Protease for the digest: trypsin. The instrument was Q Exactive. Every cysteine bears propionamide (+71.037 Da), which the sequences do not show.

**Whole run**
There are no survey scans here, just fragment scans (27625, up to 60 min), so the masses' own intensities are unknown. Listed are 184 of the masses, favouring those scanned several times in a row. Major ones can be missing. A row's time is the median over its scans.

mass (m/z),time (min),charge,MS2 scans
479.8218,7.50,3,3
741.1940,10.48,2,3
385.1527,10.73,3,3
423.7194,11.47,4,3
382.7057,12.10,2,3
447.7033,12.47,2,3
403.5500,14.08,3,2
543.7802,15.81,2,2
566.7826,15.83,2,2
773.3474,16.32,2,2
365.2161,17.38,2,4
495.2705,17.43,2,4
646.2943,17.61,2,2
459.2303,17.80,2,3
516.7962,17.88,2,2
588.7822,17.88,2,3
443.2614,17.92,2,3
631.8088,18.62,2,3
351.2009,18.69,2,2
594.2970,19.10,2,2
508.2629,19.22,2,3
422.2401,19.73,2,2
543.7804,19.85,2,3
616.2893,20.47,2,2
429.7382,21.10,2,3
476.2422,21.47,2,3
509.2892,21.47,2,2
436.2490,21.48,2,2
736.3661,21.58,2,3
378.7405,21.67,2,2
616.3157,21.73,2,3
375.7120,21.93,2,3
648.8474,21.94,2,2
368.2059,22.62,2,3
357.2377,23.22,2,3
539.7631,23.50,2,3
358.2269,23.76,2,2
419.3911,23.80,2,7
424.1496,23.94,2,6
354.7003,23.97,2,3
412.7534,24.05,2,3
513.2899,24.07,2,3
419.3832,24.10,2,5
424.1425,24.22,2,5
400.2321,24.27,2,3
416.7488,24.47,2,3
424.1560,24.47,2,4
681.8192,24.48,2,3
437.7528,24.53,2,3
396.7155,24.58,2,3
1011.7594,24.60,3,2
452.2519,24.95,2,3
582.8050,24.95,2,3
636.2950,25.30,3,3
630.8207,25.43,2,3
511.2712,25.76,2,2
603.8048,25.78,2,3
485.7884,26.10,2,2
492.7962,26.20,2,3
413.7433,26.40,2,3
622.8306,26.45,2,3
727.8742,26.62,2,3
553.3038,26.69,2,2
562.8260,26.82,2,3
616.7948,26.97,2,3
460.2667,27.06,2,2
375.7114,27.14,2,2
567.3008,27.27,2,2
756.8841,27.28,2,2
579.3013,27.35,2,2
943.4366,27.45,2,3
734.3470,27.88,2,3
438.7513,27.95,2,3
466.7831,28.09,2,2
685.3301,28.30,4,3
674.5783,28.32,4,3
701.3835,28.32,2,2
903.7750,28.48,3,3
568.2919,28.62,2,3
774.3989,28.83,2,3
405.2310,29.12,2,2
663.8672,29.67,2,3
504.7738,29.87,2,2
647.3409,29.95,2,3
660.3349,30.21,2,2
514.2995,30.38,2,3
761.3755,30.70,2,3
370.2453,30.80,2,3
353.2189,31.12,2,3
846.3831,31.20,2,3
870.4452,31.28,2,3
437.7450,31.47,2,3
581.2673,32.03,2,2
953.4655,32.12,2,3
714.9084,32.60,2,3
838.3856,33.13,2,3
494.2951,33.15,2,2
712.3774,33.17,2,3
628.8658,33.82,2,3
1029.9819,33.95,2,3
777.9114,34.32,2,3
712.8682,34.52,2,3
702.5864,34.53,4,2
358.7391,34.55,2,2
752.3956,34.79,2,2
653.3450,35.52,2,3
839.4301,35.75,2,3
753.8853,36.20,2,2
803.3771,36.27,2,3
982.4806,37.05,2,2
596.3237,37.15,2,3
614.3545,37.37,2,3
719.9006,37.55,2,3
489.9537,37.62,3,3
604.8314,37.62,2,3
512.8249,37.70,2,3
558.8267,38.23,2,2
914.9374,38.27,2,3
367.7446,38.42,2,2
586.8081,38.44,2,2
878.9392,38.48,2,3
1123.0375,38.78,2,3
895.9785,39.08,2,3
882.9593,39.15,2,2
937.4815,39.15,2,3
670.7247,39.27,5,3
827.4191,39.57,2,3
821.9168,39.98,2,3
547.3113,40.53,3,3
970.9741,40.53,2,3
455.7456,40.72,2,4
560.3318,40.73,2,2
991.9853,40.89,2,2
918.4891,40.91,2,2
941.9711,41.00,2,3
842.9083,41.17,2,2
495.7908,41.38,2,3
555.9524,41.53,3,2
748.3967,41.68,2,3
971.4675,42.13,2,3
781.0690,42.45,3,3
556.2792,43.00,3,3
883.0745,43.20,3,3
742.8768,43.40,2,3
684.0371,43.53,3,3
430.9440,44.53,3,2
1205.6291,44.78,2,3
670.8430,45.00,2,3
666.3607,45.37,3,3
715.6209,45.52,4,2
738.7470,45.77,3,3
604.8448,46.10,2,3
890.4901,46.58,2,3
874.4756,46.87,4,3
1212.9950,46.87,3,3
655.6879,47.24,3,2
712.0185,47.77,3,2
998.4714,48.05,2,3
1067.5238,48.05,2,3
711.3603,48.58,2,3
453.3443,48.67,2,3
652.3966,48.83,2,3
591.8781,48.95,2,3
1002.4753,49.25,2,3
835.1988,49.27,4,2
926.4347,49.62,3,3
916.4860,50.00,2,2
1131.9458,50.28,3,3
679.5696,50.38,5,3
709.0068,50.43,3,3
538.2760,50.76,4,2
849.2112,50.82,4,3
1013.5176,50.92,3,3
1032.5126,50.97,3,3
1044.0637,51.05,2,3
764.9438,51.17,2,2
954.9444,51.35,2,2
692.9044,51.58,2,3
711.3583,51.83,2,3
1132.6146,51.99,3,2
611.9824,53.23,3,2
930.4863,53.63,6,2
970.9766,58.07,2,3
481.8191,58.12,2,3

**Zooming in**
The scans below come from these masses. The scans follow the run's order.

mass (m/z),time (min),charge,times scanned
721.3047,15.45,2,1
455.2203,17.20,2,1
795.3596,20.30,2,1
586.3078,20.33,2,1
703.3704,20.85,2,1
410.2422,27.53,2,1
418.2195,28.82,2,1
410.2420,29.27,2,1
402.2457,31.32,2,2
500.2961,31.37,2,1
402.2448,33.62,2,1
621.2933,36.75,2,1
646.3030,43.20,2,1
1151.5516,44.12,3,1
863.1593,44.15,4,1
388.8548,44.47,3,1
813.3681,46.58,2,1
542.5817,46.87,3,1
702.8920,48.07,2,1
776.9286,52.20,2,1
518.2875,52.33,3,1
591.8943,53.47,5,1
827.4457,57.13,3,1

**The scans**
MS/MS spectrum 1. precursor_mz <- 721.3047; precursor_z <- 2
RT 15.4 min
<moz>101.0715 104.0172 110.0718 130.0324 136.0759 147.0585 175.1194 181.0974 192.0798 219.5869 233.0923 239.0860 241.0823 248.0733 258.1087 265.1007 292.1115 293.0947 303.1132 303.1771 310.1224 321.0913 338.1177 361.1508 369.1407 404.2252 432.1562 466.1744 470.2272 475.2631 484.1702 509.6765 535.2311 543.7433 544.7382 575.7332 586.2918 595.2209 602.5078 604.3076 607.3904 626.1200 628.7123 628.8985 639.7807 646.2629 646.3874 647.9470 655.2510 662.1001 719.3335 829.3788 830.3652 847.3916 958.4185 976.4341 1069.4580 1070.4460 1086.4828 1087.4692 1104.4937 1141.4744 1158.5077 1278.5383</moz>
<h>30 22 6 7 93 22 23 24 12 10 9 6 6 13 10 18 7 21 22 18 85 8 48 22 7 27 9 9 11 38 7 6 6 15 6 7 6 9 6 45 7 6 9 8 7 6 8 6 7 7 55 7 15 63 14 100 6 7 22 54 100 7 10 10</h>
Peak identities:
* 175.12 = y1
* 303.18 = y2
* 404.23 = y3
* 475.26 = y4
* 604.31 = y5
* 719.33 = y6
* 847.39 = y7
* 976.43 = y8
* 1104.49 = y9
* 1278.54 = y10
* 338.12 = b2
* 466.17 = b3
* 595.22 = b4
* 586.29 = y5-H2O
* 829.38 = y7-H2O
* 830.37 = y7-NH3
* 958.42 = y8-H2O
* 1086.48 = y9-H2O
* 1087.47 = y9-NH3
* 543.74 = y9-H2O^2
* 310.12 = a2
* 258.11 = internal QE
* 303.11 = internal CQ
* 432.16 = internal CQE
* 101.07 = Imm-Q
* 136.08 = Imm-Y
Assignment: YCQEQDEATQR (firm, 99%)

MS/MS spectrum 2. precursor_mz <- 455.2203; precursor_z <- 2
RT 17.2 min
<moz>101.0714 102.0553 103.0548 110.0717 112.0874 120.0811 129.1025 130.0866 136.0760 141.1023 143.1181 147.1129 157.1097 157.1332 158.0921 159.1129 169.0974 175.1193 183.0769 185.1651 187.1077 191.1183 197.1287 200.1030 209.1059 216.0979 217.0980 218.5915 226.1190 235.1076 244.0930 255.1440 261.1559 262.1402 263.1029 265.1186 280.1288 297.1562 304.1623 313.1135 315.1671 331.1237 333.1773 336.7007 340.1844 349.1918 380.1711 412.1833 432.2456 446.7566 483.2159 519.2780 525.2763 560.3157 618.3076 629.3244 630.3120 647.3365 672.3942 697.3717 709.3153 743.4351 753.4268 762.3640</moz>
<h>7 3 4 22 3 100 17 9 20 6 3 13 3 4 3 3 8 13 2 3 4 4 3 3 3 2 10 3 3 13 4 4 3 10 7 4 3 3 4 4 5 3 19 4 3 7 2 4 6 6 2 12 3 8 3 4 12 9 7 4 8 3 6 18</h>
Peak identities:
* 147.11 = y1
* 262.14 = y2
* 333.18 = y3
* 432.25 = y4
* 519.28 = y5
* 647.34 = y6
* 762.36 = y7
* 263.10 = b2
* 129.10 = y1-H2O
* 130.09 = y1-NH3
* 315.17 = y3-H2O
* 629.32 = y6-H2O
* 630.31 = y6-NH3
* 235.11 = a2
* 159.11 = internal SV-CO
* 169.10 = internal SV-H2O
* 187.11 = internal SV
* 216.10 = internal QS
* 244.09 = internal DQ
* 313.11 = internal DQS-H2O
* 331.12 = internal DQS
* 101.07 = Imm-Q
* 120.08 = Imm-F
Assignment: FDQSVADK (firm, 99%)

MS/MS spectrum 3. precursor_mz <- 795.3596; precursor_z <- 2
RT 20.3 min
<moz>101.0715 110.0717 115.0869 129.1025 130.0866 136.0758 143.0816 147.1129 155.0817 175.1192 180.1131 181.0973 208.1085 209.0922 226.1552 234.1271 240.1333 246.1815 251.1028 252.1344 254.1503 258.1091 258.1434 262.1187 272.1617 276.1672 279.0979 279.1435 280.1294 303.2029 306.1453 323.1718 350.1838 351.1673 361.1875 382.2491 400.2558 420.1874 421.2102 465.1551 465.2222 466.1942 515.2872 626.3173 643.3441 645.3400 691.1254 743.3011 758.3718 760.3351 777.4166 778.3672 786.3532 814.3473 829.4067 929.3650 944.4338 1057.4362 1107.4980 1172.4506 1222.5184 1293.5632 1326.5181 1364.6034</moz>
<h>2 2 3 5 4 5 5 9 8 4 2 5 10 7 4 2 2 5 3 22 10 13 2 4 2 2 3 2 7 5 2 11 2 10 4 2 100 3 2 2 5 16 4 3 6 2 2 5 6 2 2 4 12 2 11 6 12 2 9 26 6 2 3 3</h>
Peak identities:
* 147.11 = y1
* 246.18 = y2
* 303.20 = y3
* 400.26 = y4
* 515.29 = y5
* 643.34 = y6
* 758.37 = y7
* 829.41 = y8
* 944.43 = y9
* 1107.50 = y10
* 1222.52 = y11
* 1293.56 = y12
* 1364.60 = y13
* 129.10 = y1-H2O
* 130.09 = y1-NH3
* 626.32 = y6-NH3
* 208.11 = b2-H2O
* 209.09 = b2-NH3
* 279.14 = b3-H2O
* 280.13 = b3-NH3
* 350.18 = b4-H2O
* 351.17 = b4-NH3
* 466.19 = b5-NH3
* 743.30 = b7-H2O
* 929.37 = b9-H2O
* 1172.45 = b11-H2O
* 1326.52 = b13-H2O
* 101.07 = a1
* 786.35 = prec-H2O^2
* 115.09 = internal AA-CO
* 143.08 = internal AA
* 155.08 = internal PG
* 240.13 = internal PAA
* 251.10 = internal DY-CO
* 254.15 = internal PGV
* 258.11 = internal AAD
* 279.10 = internal DY
* 136.08 = Imm-Y
Assignment: QPAADYDADQDPGVK (firm, 99%)

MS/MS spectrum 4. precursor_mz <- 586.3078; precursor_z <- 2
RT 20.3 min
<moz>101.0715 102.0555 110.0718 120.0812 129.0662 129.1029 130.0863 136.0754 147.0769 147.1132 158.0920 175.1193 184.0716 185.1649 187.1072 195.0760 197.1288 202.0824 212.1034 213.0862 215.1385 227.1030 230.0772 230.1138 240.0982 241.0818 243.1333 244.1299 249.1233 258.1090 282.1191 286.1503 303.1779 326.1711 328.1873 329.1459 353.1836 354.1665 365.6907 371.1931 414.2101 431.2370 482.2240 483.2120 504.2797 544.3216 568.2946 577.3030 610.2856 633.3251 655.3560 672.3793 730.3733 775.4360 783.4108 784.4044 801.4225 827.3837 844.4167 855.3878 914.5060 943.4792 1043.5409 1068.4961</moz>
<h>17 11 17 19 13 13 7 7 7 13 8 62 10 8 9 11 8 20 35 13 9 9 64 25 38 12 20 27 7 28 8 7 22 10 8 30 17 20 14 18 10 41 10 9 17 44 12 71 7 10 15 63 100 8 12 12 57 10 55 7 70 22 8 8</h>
Peak identities:
* 175.12 = y1
* 303.18 = y2
* 431.24 = y3
* 544.32 = y4
* 672.38 = y5
* 801.42 = y6
* 914.51 = y7
* 1043.54 = y8
* 258.11 = b2
* 371.19 = b3
* 158.09 = y1-NH3
* 286.15 = y2-NH3
* 414.21 = y3-NH3
* 655.36 = y5-NH3
* 783.41 = y6-H2O
* 240.10 = b2-H2O
* 241.08 = b2-NH3
* 353.18 = b3-H2O
* 354.17 = b3-NH3
* 482.22 = b4-H2O
* 483.21 = b4-NH3
* 610.29 = b5-H2O
* 101.07 = a1
* 230.11 = a2
* 577.30 = prec-H2O^2
* 215.14 = internal EL-CO
* 243.13 = internal EL
* 102.06 = Imm-E
Assignment: QELEQIQQR (firm, 99%)
Probably co-isolated: NDVNPEITDR, 2+, precursor 586.78. Ions: b2 230.08, b3 329.15, y4 504.28, y5 633.33, y6 730.37, y7 844.42, y8 943.48

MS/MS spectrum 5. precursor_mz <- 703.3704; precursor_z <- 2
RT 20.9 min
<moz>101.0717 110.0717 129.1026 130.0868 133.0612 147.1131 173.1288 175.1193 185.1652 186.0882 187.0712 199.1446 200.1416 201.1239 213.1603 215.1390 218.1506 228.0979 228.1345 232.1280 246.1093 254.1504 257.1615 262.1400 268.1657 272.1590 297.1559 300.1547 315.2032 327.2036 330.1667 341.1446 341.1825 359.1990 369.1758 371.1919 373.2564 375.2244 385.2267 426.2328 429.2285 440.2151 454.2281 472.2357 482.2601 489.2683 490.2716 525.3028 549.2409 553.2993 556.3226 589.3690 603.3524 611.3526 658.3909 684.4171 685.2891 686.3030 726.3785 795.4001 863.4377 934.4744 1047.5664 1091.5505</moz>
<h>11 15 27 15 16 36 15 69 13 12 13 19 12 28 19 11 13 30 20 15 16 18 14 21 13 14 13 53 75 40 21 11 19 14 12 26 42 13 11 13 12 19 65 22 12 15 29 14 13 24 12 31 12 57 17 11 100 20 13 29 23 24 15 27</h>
Peak identities:
* 147.11 = y1
* 218.15 = y2
* 315.20 = y3
* 611.35 = y6
* 726.38 = y7
* 863.44 = y8
* 934.47 = y9
* 1047.57 = y10
* 246.11 = b3
* 795.40 = b8
* 1091.55 = b11
* 129.10 = y1-H2O
* 130.09 = y1-NH3
* 200.14 = y2-H2O
* 201.12 = y2-NH3
* 426.23 = y4-NH3
* 228.10 = b3-H2O
* 341.18 = b4-H2O
* 525.30 = b6-H2O
* 297.16 = internal PAQ
* 101.07 = Imm-Q
* 110.07 = Imm-H
Assignment: GSTLLAHDPAQPAK (good, 90%)

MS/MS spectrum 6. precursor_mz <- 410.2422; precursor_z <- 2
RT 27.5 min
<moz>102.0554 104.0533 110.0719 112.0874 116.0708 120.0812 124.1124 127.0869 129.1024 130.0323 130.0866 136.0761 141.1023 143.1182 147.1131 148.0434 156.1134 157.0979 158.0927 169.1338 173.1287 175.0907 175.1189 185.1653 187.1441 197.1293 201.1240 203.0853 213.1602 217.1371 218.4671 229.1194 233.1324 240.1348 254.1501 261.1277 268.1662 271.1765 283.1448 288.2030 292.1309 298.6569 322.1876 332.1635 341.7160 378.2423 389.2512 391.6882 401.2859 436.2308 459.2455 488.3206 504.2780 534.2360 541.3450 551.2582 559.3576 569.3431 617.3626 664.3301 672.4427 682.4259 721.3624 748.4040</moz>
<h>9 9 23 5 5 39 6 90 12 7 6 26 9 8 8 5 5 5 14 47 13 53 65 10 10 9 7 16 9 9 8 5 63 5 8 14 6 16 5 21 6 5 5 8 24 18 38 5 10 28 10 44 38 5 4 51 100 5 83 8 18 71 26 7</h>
Peak identities:
* 175.12 = y1
* 288.20 = y2
* 401.29 = y3
* 488.32 = y4
* 559.36 = y5
* 672.44 = y6
* 261.13 = b2
* 332.16 = b3
* 158.09 = y1-NH3
* 271.18 = y2-NH3
* 541.35 = y5-H2O
* 197.13 = b2-CH4SO
* 268.17 = b3-CH4SO
* 233.13 = a2
* 378.24 = prec-CH4SO^2
* 104.05 = Imm-M
* 112.09 = Imm-R-NH3
Assignment: M[+15.9949]LASLIR (tentative, 55%); M[+15.9949]LASLLR (speculative, 25%); M[+15.9949]LAVTLR (speculative, 15%)

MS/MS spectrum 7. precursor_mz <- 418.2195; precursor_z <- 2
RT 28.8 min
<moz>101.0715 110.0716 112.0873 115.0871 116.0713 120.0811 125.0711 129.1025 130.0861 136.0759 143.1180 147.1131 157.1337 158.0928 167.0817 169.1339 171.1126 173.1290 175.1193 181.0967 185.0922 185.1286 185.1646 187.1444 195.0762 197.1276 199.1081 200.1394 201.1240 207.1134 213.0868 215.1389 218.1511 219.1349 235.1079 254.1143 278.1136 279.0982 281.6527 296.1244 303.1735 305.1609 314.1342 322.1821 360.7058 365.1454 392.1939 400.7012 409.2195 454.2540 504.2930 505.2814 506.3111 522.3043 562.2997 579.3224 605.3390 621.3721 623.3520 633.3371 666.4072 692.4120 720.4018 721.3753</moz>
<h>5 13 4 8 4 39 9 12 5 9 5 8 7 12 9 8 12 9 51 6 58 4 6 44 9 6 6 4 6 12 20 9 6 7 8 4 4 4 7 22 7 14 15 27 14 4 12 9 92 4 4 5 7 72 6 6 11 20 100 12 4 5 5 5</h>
Peak identities:
* 175.12 = y1
* 409.22 = y3
* 522.30 = y4
* 623.35 = y5
* 720.40 = y6
* 360.71 = y6^2
* 213.09 = b2
* 314.13 = b3
* 158.09 = y1-NH3
* 305.16 = y2-NH3
* 392.19 = y3-NH3
* 504.29 = y4-H2O
* 505.28 = y4-NH3
* 605.34 = y5-H2O
* 303.17 = y5-H2O^2
* 195.08 = b2-H2O
* 296.12 = b3-H2O
* 185.09 = a2
* 171.11 = internal PT-CO
* 173.13 = internal LS-CO
* 181.10 = internal PT-H2O
* 187.14 = internal TL-CO
* 197.13 = internal TL-H2O
* 199.11 = internal PT
* 201.12 = internal LS
* 207.11 = internal SF-CO
* 215.14 = internal TL
* 235.11 = internal SF
* 112.09 = Imm-R-NH3
* 120.08 = Imm-F
Assignment: DPTLSFR (firm, 99%)

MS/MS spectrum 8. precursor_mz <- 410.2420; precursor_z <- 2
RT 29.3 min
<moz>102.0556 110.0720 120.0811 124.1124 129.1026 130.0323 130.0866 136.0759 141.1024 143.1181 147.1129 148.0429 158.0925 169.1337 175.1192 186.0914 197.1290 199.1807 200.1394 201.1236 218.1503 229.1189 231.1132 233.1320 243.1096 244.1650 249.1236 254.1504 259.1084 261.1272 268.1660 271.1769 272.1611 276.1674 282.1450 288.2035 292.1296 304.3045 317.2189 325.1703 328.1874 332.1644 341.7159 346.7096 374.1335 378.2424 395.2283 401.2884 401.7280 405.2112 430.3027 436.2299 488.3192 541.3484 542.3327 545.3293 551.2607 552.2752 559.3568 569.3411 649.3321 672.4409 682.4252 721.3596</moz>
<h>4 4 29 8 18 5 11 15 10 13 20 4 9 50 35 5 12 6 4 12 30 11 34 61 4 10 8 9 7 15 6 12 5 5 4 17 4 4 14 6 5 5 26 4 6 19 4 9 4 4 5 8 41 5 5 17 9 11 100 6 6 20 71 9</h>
Peak identities:
* 175.12 = y1
* 288.20 = y2
* 401.29 = y3
* 488.32 = y4
* 559.36 = y5
* 672.44 = y6
* 261.13 = b2
* 332.16 = b3
* 158.09 = y1-NH3
* 271.18 = y2-NH3
* 541.35 = y5-H2O
* 542.33 = y5-NH3
* 197.13 = b2-CH4SO
* 268.17 = b3-CH4SO
* 233.13 = a2
* 378.24 = prec-CH4SO^2
* 401.73 = prec-NH3^2
* 254.15 = internal LAS-H2O
* 272.16 = internal LAS
Assignment: M[+15.9949]LASLLR (tentative, 50%); M[+15.9949]LASLIR (tentative, 50%)
These differ only by I and L, which have the same mass.

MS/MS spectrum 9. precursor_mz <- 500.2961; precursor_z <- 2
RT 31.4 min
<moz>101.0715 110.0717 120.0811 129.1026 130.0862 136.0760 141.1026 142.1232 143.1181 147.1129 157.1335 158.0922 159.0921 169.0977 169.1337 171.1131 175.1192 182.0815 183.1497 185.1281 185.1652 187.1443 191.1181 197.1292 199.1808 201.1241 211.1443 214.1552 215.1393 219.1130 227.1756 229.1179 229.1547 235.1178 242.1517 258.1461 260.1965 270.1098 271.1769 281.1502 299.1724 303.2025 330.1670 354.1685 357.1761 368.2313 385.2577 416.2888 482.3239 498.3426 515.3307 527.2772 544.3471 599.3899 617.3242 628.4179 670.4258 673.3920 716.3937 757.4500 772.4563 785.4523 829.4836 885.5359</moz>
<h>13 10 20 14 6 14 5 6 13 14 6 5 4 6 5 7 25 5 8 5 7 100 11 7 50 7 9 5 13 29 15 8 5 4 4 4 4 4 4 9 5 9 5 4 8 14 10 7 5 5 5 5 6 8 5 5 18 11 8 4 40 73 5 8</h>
Peak identities:
* 175.12 = y1
* 385.26 = y3
* 498.34 = y4
* 599.39 = y5
* 670.43 = y6
* 785.45 = y7
* 215.14 = b2
* 330.17 = b3
* 158.09 = y1-NH3
* 271.18 = y2-NH3
* 368.23 = y3-NH3
* 197.13 = b2-H2O
* 187.14 = a2
Assignment: TIDATLPIR (firm, 99%)

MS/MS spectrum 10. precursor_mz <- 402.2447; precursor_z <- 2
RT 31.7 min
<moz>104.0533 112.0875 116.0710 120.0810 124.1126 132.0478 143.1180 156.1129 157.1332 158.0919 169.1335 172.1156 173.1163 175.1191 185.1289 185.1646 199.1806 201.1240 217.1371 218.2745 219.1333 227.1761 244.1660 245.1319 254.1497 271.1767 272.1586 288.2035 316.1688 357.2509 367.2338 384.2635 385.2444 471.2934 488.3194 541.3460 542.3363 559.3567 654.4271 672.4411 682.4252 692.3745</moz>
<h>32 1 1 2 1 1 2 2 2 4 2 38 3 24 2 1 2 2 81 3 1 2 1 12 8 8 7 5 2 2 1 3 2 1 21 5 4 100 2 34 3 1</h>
Peak identities:
* 175.12 = y1
* 288.20 = y2
* 488.32 = y4
* 559.36 = y5
* 672.44 = y6
* 245.13 = b2
* 316.17 = b3
* 158.09 = y1-NH3
* 271.18 = y2-NH3
* 384.26 = y3-NH3
* 471.29 = y4-NH3
* 541.35 = y5-H2O
* 654.43 = y6-H2O
* 217.14 = a2
* 157.13 = internal LA-CO
* 185.13 = internal LA
* 199.18 = internal LI-CO
* 201.12 = internal SL
* 227.18 = internal LI
* 254.15 = internal LAS-H2O
* 272.16 = internal LAS
* 385.24 = internal LASL
* 104.05 = Imm-M
* 112.09 = Imm-R-NH3
Assignment: MLASLIR (tentative, 55%); MLASLLR (speculative, 30%); MIATVLR (speculative, 10%)

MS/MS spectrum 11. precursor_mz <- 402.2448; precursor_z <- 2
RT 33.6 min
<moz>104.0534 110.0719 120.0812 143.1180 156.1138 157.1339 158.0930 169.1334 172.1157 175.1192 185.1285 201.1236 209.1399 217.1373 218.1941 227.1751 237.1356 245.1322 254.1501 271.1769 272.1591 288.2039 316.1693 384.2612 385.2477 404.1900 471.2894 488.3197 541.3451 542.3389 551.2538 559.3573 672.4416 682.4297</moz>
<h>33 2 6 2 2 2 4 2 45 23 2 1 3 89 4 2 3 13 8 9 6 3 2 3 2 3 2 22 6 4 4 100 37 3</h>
Peak identities:
* 175.12 = y1
* 288.20 = y2
* 488.32 = y4
* 559.36 = y5
* 672.44 = y6
* 245.13 = b2
* 316.17 = b3
* 158.09 = y1-NH3
* 271.18 = y2-NH3
* 384.26 = y3-NH3
* 471.29 = y4-NH3
* 541.35 = y5-H2O
* 217.14 = a2
* 157.13 = internal LA-CO
* 185.13 = internal LA
* 201.12 = internal SL
* 227.18 = internal LI
* 254.15 = internal LAS-H2O
* 272.16 = internal LAS
* 385.25 = internal LASL
* 104.05 = Imm-M
Assignment: MLASLIR (tentative, 60%); MLASLLR (speculative, 30%); MIATVLR (speculative, 5%)

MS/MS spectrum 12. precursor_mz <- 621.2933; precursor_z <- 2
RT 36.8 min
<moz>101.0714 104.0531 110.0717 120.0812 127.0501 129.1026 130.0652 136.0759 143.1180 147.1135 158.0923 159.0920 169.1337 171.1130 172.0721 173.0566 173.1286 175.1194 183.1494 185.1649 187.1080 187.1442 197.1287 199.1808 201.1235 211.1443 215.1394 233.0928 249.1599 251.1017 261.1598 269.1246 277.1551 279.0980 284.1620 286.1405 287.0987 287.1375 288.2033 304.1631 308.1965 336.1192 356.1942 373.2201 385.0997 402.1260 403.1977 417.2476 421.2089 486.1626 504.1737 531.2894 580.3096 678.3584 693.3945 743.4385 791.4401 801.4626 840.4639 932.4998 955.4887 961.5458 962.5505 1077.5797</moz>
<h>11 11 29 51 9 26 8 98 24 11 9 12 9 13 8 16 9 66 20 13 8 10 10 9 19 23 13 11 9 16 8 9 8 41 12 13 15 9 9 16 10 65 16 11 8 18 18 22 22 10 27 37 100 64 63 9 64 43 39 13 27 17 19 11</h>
Peak identities:
* 175.12 = y1
* 304.16 = y2
* 417.25 = y3
* 580.31 = y4
* 693.39 = y5
* 840.46 = y6
* 955.49 = y7
* 173.06 = b2
* 287.10 = b3
* 402.13 = b4
* 158.09 = y1-NH3
* 287.14 = y2-NH3
* 385.10 = b4-NH3
* 120.08 = Imm-F
* 136.08 = Imm-Y
Assignment: DGNDFIYIER (firm, 99%)

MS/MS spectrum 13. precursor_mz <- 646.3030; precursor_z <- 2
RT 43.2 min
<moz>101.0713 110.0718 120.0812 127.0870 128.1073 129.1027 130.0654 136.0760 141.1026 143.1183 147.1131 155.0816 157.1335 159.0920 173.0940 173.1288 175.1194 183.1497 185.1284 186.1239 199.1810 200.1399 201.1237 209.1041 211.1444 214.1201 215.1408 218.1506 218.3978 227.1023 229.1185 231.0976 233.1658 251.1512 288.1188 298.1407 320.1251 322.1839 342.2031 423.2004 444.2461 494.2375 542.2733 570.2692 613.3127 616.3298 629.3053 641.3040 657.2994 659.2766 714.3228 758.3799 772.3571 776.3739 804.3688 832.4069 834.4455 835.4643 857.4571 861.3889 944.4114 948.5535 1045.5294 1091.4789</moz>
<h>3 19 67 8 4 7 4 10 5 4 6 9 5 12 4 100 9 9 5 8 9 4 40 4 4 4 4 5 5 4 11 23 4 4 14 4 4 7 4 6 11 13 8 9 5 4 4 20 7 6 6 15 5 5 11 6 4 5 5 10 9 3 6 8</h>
Peak identities:
* 231.10 = y2
* 288.12 = y3
* 659.28 = y6
* 772.36 = y7
* 944.41 = y9
* 1091.48 = y10
* 201.12 = b2
* 173.13 = a2
* 127.09 = internal GP-CO
* 155.08 = internal GP
* 209.10 = internal HA
* 229.12 = internal DL
* 251.15 = internal LH
* 320.13 = internal FGD
* 423.20 = internal GDLH
* 110.07 = Imm-H
* 120.08 = Imm-F
* 136.08 = Imm-Y
Assignment: SLFGDLHAYGPD (firm, 99%)

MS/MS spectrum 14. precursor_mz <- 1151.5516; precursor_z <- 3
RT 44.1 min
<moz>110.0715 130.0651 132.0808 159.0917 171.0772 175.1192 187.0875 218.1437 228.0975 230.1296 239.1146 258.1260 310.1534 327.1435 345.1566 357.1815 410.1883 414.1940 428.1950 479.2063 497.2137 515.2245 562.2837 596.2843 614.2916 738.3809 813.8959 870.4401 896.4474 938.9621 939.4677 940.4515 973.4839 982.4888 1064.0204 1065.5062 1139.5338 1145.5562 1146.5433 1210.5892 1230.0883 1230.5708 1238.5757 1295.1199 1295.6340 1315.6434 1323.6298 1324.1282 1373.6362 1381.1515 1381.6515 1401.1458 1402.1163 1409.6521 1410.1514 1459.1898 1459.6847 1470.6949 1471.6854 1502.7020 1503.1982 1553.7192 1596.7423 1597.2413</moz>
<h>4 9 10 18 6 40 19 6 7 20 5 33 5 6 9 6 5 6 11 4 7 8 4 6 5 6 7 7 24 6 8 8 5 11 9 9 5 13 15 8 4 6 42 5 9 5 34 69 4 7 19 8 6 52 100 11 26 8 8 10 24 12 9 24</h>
Peak identities:
* 175.12 = y1
* 896.45 = y8
* 1139.53 = y10
* 1373.64 = y12
* 1470.69 = y13
* 813.90 = y14^2
* 870.44 = y15^2
* 938.96 = y16^2
* 982.49 = y17^2
* 1064.02 = y18^2
* 1145.56 = y19^2
* 1238.58 = y21^2
* 1295.12 = y22^2
* 1323.63 = y23^2
* 1381.15 = y24^2
* 1409.65 = y25^2
* 1459.19 = y26^2
* 1502.70 = y27^2
* 1596.74 = y29^2
* 258.13 = b2
* 345.16 = b3
* 973.48 = y17-H2O^2
* 1230.09 = y21-NH3^2
* 1401.15 = y25-NH3^2
* 327.14 = b3-H2O
* 428.20 = b4-H2O
* 515.22 = b5-H2O
* 614.29 = b6-H2O
* 1065.51 = b20-H2O^2
* 230.13 = a2
* 110.07 = Imm-H
* 159.09 = Imm-W
* 939.47 = y16^2 M+1
* 1324.13 = y23^2 M+1
* 1381.65 = y24^2 M+1
* 1410.15 = y25^2 M+1
* 1459.68 = y26^2 M+1
* 1503.20 = y27^2 M+1
* 1597.24 = y29^2 M+1
Assignment: AWSTSVGDGIGEYYSHLRPAYQDSTIYAADR as its M+3 isotope (firm, 99%)

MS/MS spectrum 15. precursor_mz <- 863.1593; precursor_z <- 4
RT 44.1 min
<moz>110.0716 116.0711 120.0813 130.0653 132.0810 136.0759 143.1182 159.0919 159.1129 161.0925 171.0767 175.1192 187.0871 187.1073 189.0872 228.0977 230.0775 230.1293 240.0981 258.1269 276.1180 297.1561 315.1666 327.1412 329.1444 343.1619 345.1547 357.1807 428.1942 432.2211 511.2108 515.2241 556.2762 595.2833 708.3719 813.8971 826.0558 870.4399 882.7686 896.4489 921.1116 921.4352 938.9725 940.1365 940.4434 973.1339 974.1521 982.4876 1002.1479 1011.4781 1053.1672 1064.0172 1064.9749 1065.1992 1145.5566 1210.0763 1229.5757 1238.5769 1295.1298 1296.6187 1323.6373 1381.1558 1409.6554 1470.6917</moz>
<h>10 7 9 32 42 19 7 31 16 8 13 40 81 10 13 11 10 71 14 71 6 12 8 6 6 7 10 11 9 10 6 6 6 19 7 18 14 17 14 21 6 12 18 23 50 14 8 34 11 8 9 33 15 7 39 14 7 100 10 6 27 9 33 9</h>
Peak identities:
* 175.12 = y1
* 432.22 = y4
* 595.28 = y5
* 708.37 = y6
* 896.45 = y8
* 1011.48 = y9
* 1470.69 = y13
* 813.90 = y14^2
* 870.44 = y15^2
* 938.97 = y16^2
* 982.49 = y17^2
* 1064.02 = y18^2
* 1145.56 = y19^2
* 1210.08 = y20^2
* 1238.58 = y21^2
* 826.06 = y21^3
* 1295.13 = y22^2
* 1323.64 = y23^2
* 882.77 = y23^3
* 1381.16 = y24^2
* 921.11 = y24^3
* 1409.66 = y25^2
* 973.13 = y26^3
* 1002.15 = y27^3
* 258.13 = b2
* 345.15 = b3
* 1229.58 = y21-H2O^2
* 327.14 = b3-H2O
* 428.19 = b4-H2O
* 515.22 = b5-H2O
* 230.13 = a2
* 159.11 = internal SV-CO
* 161.09 = internal ST-CO
* 171.08 = internal ST-H2O
* 187.11 = internal SV
* 189.09 = internal ST
* 230.08 = internal GDG
* 276.12 = internal STS
* 329.14 = internal VGDG
* 343.16 = internal GDGI
* 357.18 = internal GIGE
* 110.07 = Imm-H
* 136.08 = Imm-Y
* 159.09 = Imm-W
Assignment: AWSTSVGDGIGEYYSHLRPAYQDSTIYAADR (firm, 99%)

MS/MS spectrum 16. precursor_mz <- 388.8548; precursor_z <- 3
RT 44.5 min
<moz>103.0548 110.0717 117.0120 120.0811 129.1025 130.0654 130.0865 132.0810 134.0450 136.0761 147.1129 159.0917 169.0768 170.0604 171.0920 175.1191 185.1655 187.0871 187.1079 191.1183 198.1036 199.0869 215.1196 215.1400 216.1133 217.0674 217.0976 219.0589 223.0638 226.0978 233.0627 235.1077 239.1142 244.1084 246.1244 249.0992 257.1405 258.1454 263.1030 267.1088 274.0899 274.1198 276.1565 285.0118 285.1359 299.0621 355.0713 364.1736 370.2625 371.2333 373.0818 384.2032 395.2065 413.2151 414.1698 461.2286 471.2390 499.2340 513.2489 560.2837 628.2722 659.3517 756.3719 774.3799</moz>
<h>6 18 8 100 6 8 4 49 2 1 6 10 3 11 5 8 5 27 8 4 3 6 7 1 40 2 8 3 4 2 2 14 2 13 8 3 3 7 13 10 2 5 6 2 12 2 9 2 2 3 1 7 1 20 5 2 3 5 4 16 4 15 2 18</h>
Peak identities:
* 147.11 = y1
* 276.16 = y2
* 413.22 = y3
* 560.28 = y4
* 659.35 = y5
* 774.38 = y6
* 461.23 = y7^2
* 244.11 = b2
* 129.10 = y1-H2O
* 130.09 = y1-NH3
* 258.15 = y2-H2O
* 395.21 = y3-H2O
* 198.10 = y3-H2O^2
* 756.37 = y6-H2O
* 226.10 = b2-H2O
* 216.11 = a2
* 235.11 = internal FD-CO
* 239.11 = internal HE-CO
* 249.10 = internal HE-H2O
* 257.14 = internal FH-CO
* 263.10 = internal FD
* 267.11 = internal HE
* 285.14 = internal FH
* 384.20 = internal VFH
* 499.23 = internal DVFH
* 513.25 = internal VFHE
* 110.07 = Imm-H
* 120.08 = Imm-F
* 159.09 = Imm-W
Assignment: GWFDVFHEK (firm, 99%)

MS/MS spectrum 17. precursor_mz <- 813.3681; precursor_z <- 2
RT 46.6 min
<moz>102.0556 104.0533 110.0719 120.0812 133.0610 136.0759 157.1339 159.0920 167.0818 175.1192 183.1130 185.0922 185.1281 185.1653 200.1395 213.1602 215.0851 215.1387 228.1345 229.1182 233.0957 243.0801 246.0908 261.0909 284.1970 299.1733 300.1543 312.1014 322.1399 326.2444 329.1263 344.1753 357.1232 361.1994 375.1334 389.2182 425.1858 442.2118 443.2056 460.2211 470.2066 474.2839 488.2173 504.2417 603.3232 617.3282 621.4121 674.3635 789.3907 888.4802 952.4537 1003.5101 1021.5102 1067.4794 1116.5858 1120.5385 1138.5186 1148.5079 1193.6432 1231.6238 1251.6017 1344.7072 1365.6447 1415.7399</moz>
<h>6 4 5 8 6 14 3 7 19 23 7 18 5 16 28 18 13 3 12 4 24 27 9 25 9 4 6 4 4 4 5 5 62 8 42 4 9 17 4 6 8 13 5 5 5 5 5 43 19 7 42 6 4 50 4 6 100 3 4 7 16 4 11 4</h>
Peak identities:
* 175.12 = y1
* 361.20 = y2
* 474.28 = y3
* 603.32 = y4
* 674.36 = y5
* 789.39 = y6
* 952.45 = y7
* 1067.48 = y8
* 1138.52 = y9
* 1251.60 = y10
* 1365.64 = y11
* 261.09 = b2
* 375.13 = b3
* 488.22 = b4
* 344.18 = y2-NH3
* 243.08 = b2-H2O
* 357.12 = b3-H2O
* 470.21 = b4-H2O
* 102.06 = a1
* 233.10 = a2
* 460.22 = a4
* 157.13 = internal IA-CO
* 185.13 = internal IA
* 200.14 = internal NI-CO
* 228.13 = internal NI
* 246.09 = internal MN
* 299.17 = internal NIA
* 300.15 = internal IAD
* 104.05 = Imm-M
* 136.08 = Imm-Y
* 159.09 = Imm-W
Assignment: EMNIADYDAELWR (firm, 99%)

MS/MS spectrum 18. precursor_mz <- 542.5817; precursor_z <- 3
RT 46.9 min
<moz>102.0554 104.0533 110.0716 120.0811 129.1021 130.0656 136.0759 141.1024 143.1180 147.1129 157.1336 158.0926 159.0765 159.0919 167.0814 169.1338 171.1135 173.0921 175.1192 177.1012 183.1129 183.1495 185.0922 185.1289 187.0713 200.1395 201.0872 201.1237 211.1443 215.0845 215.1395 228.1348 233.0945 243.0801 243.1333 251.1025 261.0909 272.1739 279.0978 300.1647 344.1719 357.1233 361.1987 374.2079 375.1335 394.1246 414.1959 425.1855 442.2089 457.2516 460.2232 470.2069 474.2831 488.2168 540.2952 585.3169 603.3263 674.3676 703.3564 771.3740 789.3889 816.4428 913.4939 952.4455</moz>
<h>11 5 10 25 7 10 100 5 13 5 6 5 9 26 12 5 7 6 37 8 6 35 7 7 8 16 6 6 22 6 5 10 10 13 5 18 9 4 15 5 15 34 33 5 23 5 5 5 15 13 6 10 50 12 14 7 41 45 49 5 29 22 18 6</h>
The same neutral mass as scan 17, in a different charge state and at about the same time. The peaks in common include that scan's b4, y1, y2, y3, y4, y5, y6 and y7.
Peak identities:
* 175.12 = y1
* 361.20 = y2
* 474.28 = y3
* 603.33 = y4
* 674.37 = y5
* 789.39 = y6
* 952.45 = y7
* 261.09 = b2
* 375.13 = b3
* 488.22 = b4
* 158.09 = y1-NH3
* 344.17 = y2-NH3
* 457.25 = y3-NH3
* 585.32 = y4-H2O
* 771.37 = y6-H2O
* 243.08 = b2-H2O
* 357.12 = b3-H2O
* 470.21 = b4-H2O
* 102.06 = a1
* 233.09 = a2
* 460.22 = a4
* 157.13 = internal IA-CO
* 159.08 = internal AD-CO
* 173.09 = internal AE-CO
* 185.13 = internal IA
* 187.07 = internal AD
* 200.14 = internal NI-CO
* 201.09 = internal AE
* 215.14 = internal EL-CO
* 228.13 = internal NI
* 243.13 = internal EL
* 251.10 = internal DY-CO
* 279.10 = internal DY
* 394.12 = internal DYD
* 414.20 = internal NIAD
* 104.05 = Imm-M
* 136.08 = Imm-Y
* 159.09 = Imm-W
Assignment: EMNIADYDAELWR (firm, 99%)
Probably co-isolated: VAPLYFAFR, 2+, precursor 542.30. Ions: b2 171.11, y4 540.30, y5 703.36, y6 816.44, y7 913.49

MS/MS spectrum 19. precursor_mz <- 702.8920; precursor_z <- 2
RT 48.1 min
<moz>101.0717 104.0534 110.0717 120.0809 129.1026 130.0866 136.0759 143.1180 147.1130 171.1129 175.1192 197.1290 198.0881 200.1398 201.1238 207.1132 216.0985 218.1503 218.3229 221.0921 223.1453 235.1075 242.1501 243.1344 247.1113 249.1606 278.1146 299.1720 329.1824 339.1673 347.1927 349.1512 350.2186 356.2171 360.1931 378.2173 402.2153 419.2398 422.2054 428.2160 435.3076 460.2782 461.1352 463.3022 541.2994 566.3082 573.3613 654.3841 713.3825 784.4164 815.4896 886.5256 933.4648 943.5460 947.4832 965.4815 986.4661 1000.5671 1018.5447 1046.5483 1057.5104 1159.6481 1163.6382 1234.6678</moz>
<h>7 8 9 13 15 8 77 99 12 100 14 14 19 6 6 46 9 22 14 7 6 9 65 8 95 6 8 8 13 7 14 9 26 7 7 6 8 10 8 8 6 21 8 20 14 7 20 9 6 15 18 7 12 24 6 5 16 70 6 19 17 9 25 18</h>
Peak identities:
* 147.11 = y1
* 218.15 = y2
* 347.19 = y3
* 460.28 = y4
* 573.36 = y5
* 815.49 = y7
* 886.53 = y8
* 943.55 = y9
* 1000.57 = y10
* 1163.64 = y11
* 1234.67 = y12
* 171.11 = b2
* 242.15 = b3
* 129.10 = y1-H2O
* 130.09 = y1-NH3
* 200.14 = y2-H2O
* 201.12 = y2-NH3
* 329.18 = y3-H2O
* 143.12 = a2
* 207.11 = internal AY-CO
* 221.09 = internal YG
* 235.11 = internal AY
* 243.13 = internal LE
* 278.11 = internal YGG
* 299.17 = internal GGAL
* 349.15 = internal AYGG
* 356.22 = internal LEL
* 136.08 = Imm-Y
Assignment: GIAYGGALELLEAK (firm, 99%)

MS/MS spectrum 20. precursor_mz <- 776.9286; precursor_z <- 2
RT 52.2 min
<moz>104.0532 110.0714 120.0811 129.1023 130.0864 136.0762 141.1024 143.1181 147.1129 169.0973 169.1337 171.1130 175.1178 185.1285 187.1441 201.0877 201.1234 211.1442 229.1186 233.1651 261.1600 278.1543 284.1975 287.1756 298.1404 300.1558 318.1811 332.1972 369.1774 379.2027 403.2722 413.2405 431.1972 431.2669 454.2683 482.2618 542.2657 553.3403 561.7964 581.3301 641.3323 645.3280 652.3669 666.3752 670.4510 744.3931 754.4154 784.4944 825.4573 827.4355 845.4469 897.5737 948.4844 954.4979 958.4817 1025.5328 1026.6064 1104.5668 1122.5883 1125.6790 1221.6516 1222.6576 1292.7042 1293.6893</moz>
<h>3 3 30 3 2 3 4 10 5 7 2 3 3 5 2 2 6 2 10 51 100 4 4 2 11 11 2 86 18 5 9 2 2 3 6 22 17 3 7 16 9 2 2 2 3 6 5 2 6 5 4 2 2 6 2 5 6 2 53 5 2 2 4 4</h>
Peak identities:
* 147.11 = y1
* 278.15 = y2
* 379.20 = y3
* 542.27 = y4
* 641.33 = y5
* 754.42 = y6
* 825.46 = y7
* 954.50 = y8
* 1025.53 = y9
* 1122.59 = y10
* 561.80 = y10^2
* 1221.65 = y11
* 1292.70 = y12
* 261.16 = b2
* 332.20 = b3
* 431.27 = b4
* 129.10 = y1-H2O
* 130.09 = y1-NH3
* 1104.57 = y10-H2O
* 233.17 = a2
* 403.27 = a4
* 141.10 = internal PA-CO
* 143.12 = internal AV-CO
* 169.10 = internal PA
* 171.11 = internal AV
* 185.13 = internal LA
* 201.09 = internal AE
* 284.20 = internal LAV
* 298.14 = internal PAE
* 369.18 = internal PAEA
* 413.24 = internal EALV
* 482.26 = internal PAEAL
* 581.33 = internal PAEALV
* 104.05 = Imm-M
* 120.08 = Imm-F
* 136.08 = Imm-Y
* 1222.66 = y11 M+1
Assignment: FLAVPAEALVYTMK (firm, 99%)

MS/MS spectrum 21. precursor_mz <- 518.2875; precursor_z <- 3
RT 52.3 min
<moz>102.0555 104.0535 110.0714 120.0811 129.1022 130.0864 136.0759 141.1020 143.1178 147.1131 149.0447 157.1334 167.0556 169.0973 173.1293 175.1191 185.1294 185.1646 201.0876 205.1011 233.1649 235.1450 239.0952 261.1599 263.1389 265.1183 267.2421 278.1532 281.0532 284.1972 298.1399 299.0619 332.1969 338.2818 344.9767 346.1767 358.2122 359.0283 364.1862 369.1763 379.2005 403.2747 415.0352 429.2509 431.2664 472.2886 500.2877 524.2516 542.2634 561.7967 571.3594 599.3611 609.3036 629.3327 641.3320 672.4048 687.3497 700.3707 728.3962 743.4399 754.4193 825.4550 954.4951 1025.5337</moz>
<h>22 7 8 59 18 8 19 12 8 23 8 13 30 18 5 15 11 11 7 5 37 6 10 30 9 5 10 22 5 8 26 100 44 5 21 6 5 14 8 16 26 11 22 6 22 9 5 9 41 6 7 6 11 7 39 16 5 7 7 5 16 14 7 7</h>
The same neutral mass as scan 20, at another charge and at about the same time. Shared peaks include that scan's y3, y4, y5, y6, y7, y8, y9 and y10^2.
Peak identities:
* 147.11 = y1
* 278.15 = y2
* 379.20 = y3
* 542.26 = y4
* 641.33 = y5
* 754.42 = y6
* 825.46 = y7
* 954.50 = y8
* 1025.53 = y9
* 561.80 = y10^2
* 261.16 = b2
* 332.20 = b3
* 431.27 = b4
* 599.36 = b6
* 728.40 = b7
* 129.10 = y1-H2O
* 130.09 = y1-NH3
* 524.25 = y4-H2O
* 233.16 = a2
* 571.36 = a6
* 141.10 = internal PA-CO
* 157.13 = internal LA-CO
* 169.10 = internal PA
* 185.13 = internal LA
* 201.09 = internal AE
* 235.15 = internal VY-CO
* 263.14 = internal VY
* 265.12 = internal YT
* 284.20 = internal LAV
* 298.14 = internal PAE
* 346.18 = internal VYT-H2O
* 364.19 = internal VYT
* 369.18 = internal PAEA
* 102.06 = Imm-E
* 104.05 = Imm-M
* 120.08 = Imm-F
* 136.08 = Imm-Y
Assignment: FLAVPAEALVYTMK (firm, 99%)

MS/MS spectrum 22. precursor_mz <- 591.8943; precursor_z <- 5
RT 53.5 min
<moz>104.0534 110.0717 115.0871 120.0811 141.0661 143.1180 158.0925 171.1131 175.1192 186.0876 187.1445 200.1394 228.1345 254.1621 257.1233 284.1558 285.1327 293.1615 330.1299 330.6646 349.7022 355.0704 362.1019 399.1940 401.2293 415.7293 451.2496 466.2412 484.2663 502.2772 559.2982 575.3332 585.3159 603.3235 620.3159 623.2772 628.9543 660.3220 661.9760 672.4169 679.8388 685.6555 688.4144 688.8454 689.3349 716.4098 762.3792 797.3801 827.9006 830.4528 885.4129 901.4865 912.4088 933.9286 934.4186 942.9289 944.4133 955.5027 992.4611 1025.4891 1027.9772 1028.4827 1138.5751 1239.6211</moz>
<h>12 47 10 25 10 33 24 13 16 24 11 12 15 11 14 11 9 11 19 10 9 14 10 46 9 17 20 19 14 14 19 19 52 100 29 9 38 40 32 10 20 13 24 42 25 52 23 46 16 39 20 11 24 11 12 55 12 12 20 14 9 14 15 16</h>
Peak identities:
* 175.12 = y1
* 466.24 = y3
* 660.32 = y5
* 330.66 = y5^2
* 797.38 = y6
* 399.19 = y6^2
* 912.41 = y7
* 1025.49 = y8
* 1138.58 = y9
* 1239.62 = y10
* 620.32 = y10^2
* 688.85 = y11^2
* 762.38 = y12^2
* 827.90 = y13^2
* 885.41 = y14^2
* 942.93 = y15^2
* 628.95 = y15^3
* 992.46 = y16^2
* 661.98 = y16^3
* 1027.98 = y17^2
* 685.66 = y17^3
* 254.16 = b2
* 401.23 = b3
* 502.28 = b4
* 603.32 = b5
* 716.41 = b6
* 830.45 = b7
* 415.73 = b7^2
* 901.49 = b8
* 451.25 = b8^2
* 158.09 = y1-NH3
* 679.84 = y11-H2O^2
* 933.93 = y15-H2O^2
* 934.42 = y15-NH3^2
* 484.27 = b4-H2O
* 585.32 = b5-H2O
* 293.16 = b5-H2O^2
* 349.70 = b6-H2O^2
* 955.50 = b9-NH3
* 575.33 = a5
* 688.41 = a6
* 143.12 = internal AV-CO
* 171.11 = internal AV
* 186.09 = internal NA
* 200.14 = internal LN-CO
* 228.13 = internal LN
* 257.12 = internal NAA
* 285.13 = internal FH
* 330.13 = internal VDD
* 362.10 = internal DDM
* 104.05 = Imm-M
* 110.07 = Imm-H
* 120.08 = Imm-F
* 1028.48 = y17^2 M+1
Assignment: RPFTTLNAAVDDMFHTLIDHGHYQR (firm, 99%)

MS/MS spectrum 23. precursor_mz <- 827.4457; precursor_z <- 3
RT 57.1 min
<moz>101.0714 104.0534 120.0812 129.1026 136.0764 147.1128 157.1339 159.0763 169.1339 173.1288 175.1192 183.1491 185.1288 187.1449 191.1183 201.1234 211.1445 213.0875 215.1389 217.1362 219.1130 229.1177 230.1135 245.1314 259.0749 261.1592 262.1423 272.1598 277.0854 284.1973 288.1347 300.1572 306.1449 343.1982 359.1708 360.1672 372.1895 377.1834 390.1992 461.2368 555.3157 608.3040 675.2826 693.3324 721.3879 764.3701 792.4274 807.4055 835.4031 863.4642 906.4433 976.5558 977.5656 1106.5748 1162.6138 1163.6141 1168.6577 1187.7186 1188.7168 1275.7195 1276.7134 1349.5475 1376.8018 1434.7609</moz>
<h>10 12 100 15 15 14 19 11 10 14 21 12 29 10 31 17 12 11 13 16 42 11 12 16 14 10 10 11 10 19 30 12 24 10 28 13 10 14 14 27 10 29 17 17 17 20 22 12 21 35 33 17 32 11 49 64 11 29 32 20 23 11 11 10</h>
Peak identities: nothing assigned
Assignment: no reliable match

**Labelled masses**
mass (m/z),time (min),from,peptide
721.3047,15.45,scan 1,YCQEQDEATQR
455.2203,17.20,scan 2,FDQSVADK
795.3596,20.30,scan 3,QPAADYDADQDPGVK
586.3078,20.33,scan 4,QELEQIQQR
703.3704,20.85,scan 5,GSTLLAHDPAQPAK
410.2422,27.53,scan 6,M[+15.9949]LASLIR (uncertain)
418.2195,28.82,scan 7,DPTLSFR
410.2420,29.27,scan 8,M[+15.9949]LASLLR (I or L uncertain)
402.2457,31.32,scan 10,MLASLIR (I or L uncertain)
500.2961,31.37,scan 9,TIDATLPIR
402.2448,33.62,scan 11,MLASLIR (I or L uncertain)
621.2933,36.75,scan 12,DGNDFIYIER
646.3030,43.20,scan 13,SLFGDLHAYGPD
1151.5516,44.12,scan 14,AWSTSVGDGIGEYYSHLRPAYQDSTIYAADR as its M+3 isotope
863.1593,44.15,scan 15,AWSTSVGDGIGEYYSHLRPAYQDSTIYAADR
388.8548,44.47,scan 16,GWFDVFHEK
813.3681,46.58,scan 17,EMNIADYDAELWR
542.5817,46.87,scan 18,EMNIADYDAELWR
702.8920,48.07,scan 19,GIAYGGALELLEAK
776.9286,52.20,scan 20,FLAVPAEALVYTMK
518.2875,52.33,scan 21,FLAVPAEALVYTMK
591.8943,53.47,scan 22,RPFTTLNAAVDDMFHTLIDHGHYQR
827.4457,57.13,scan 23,unassigned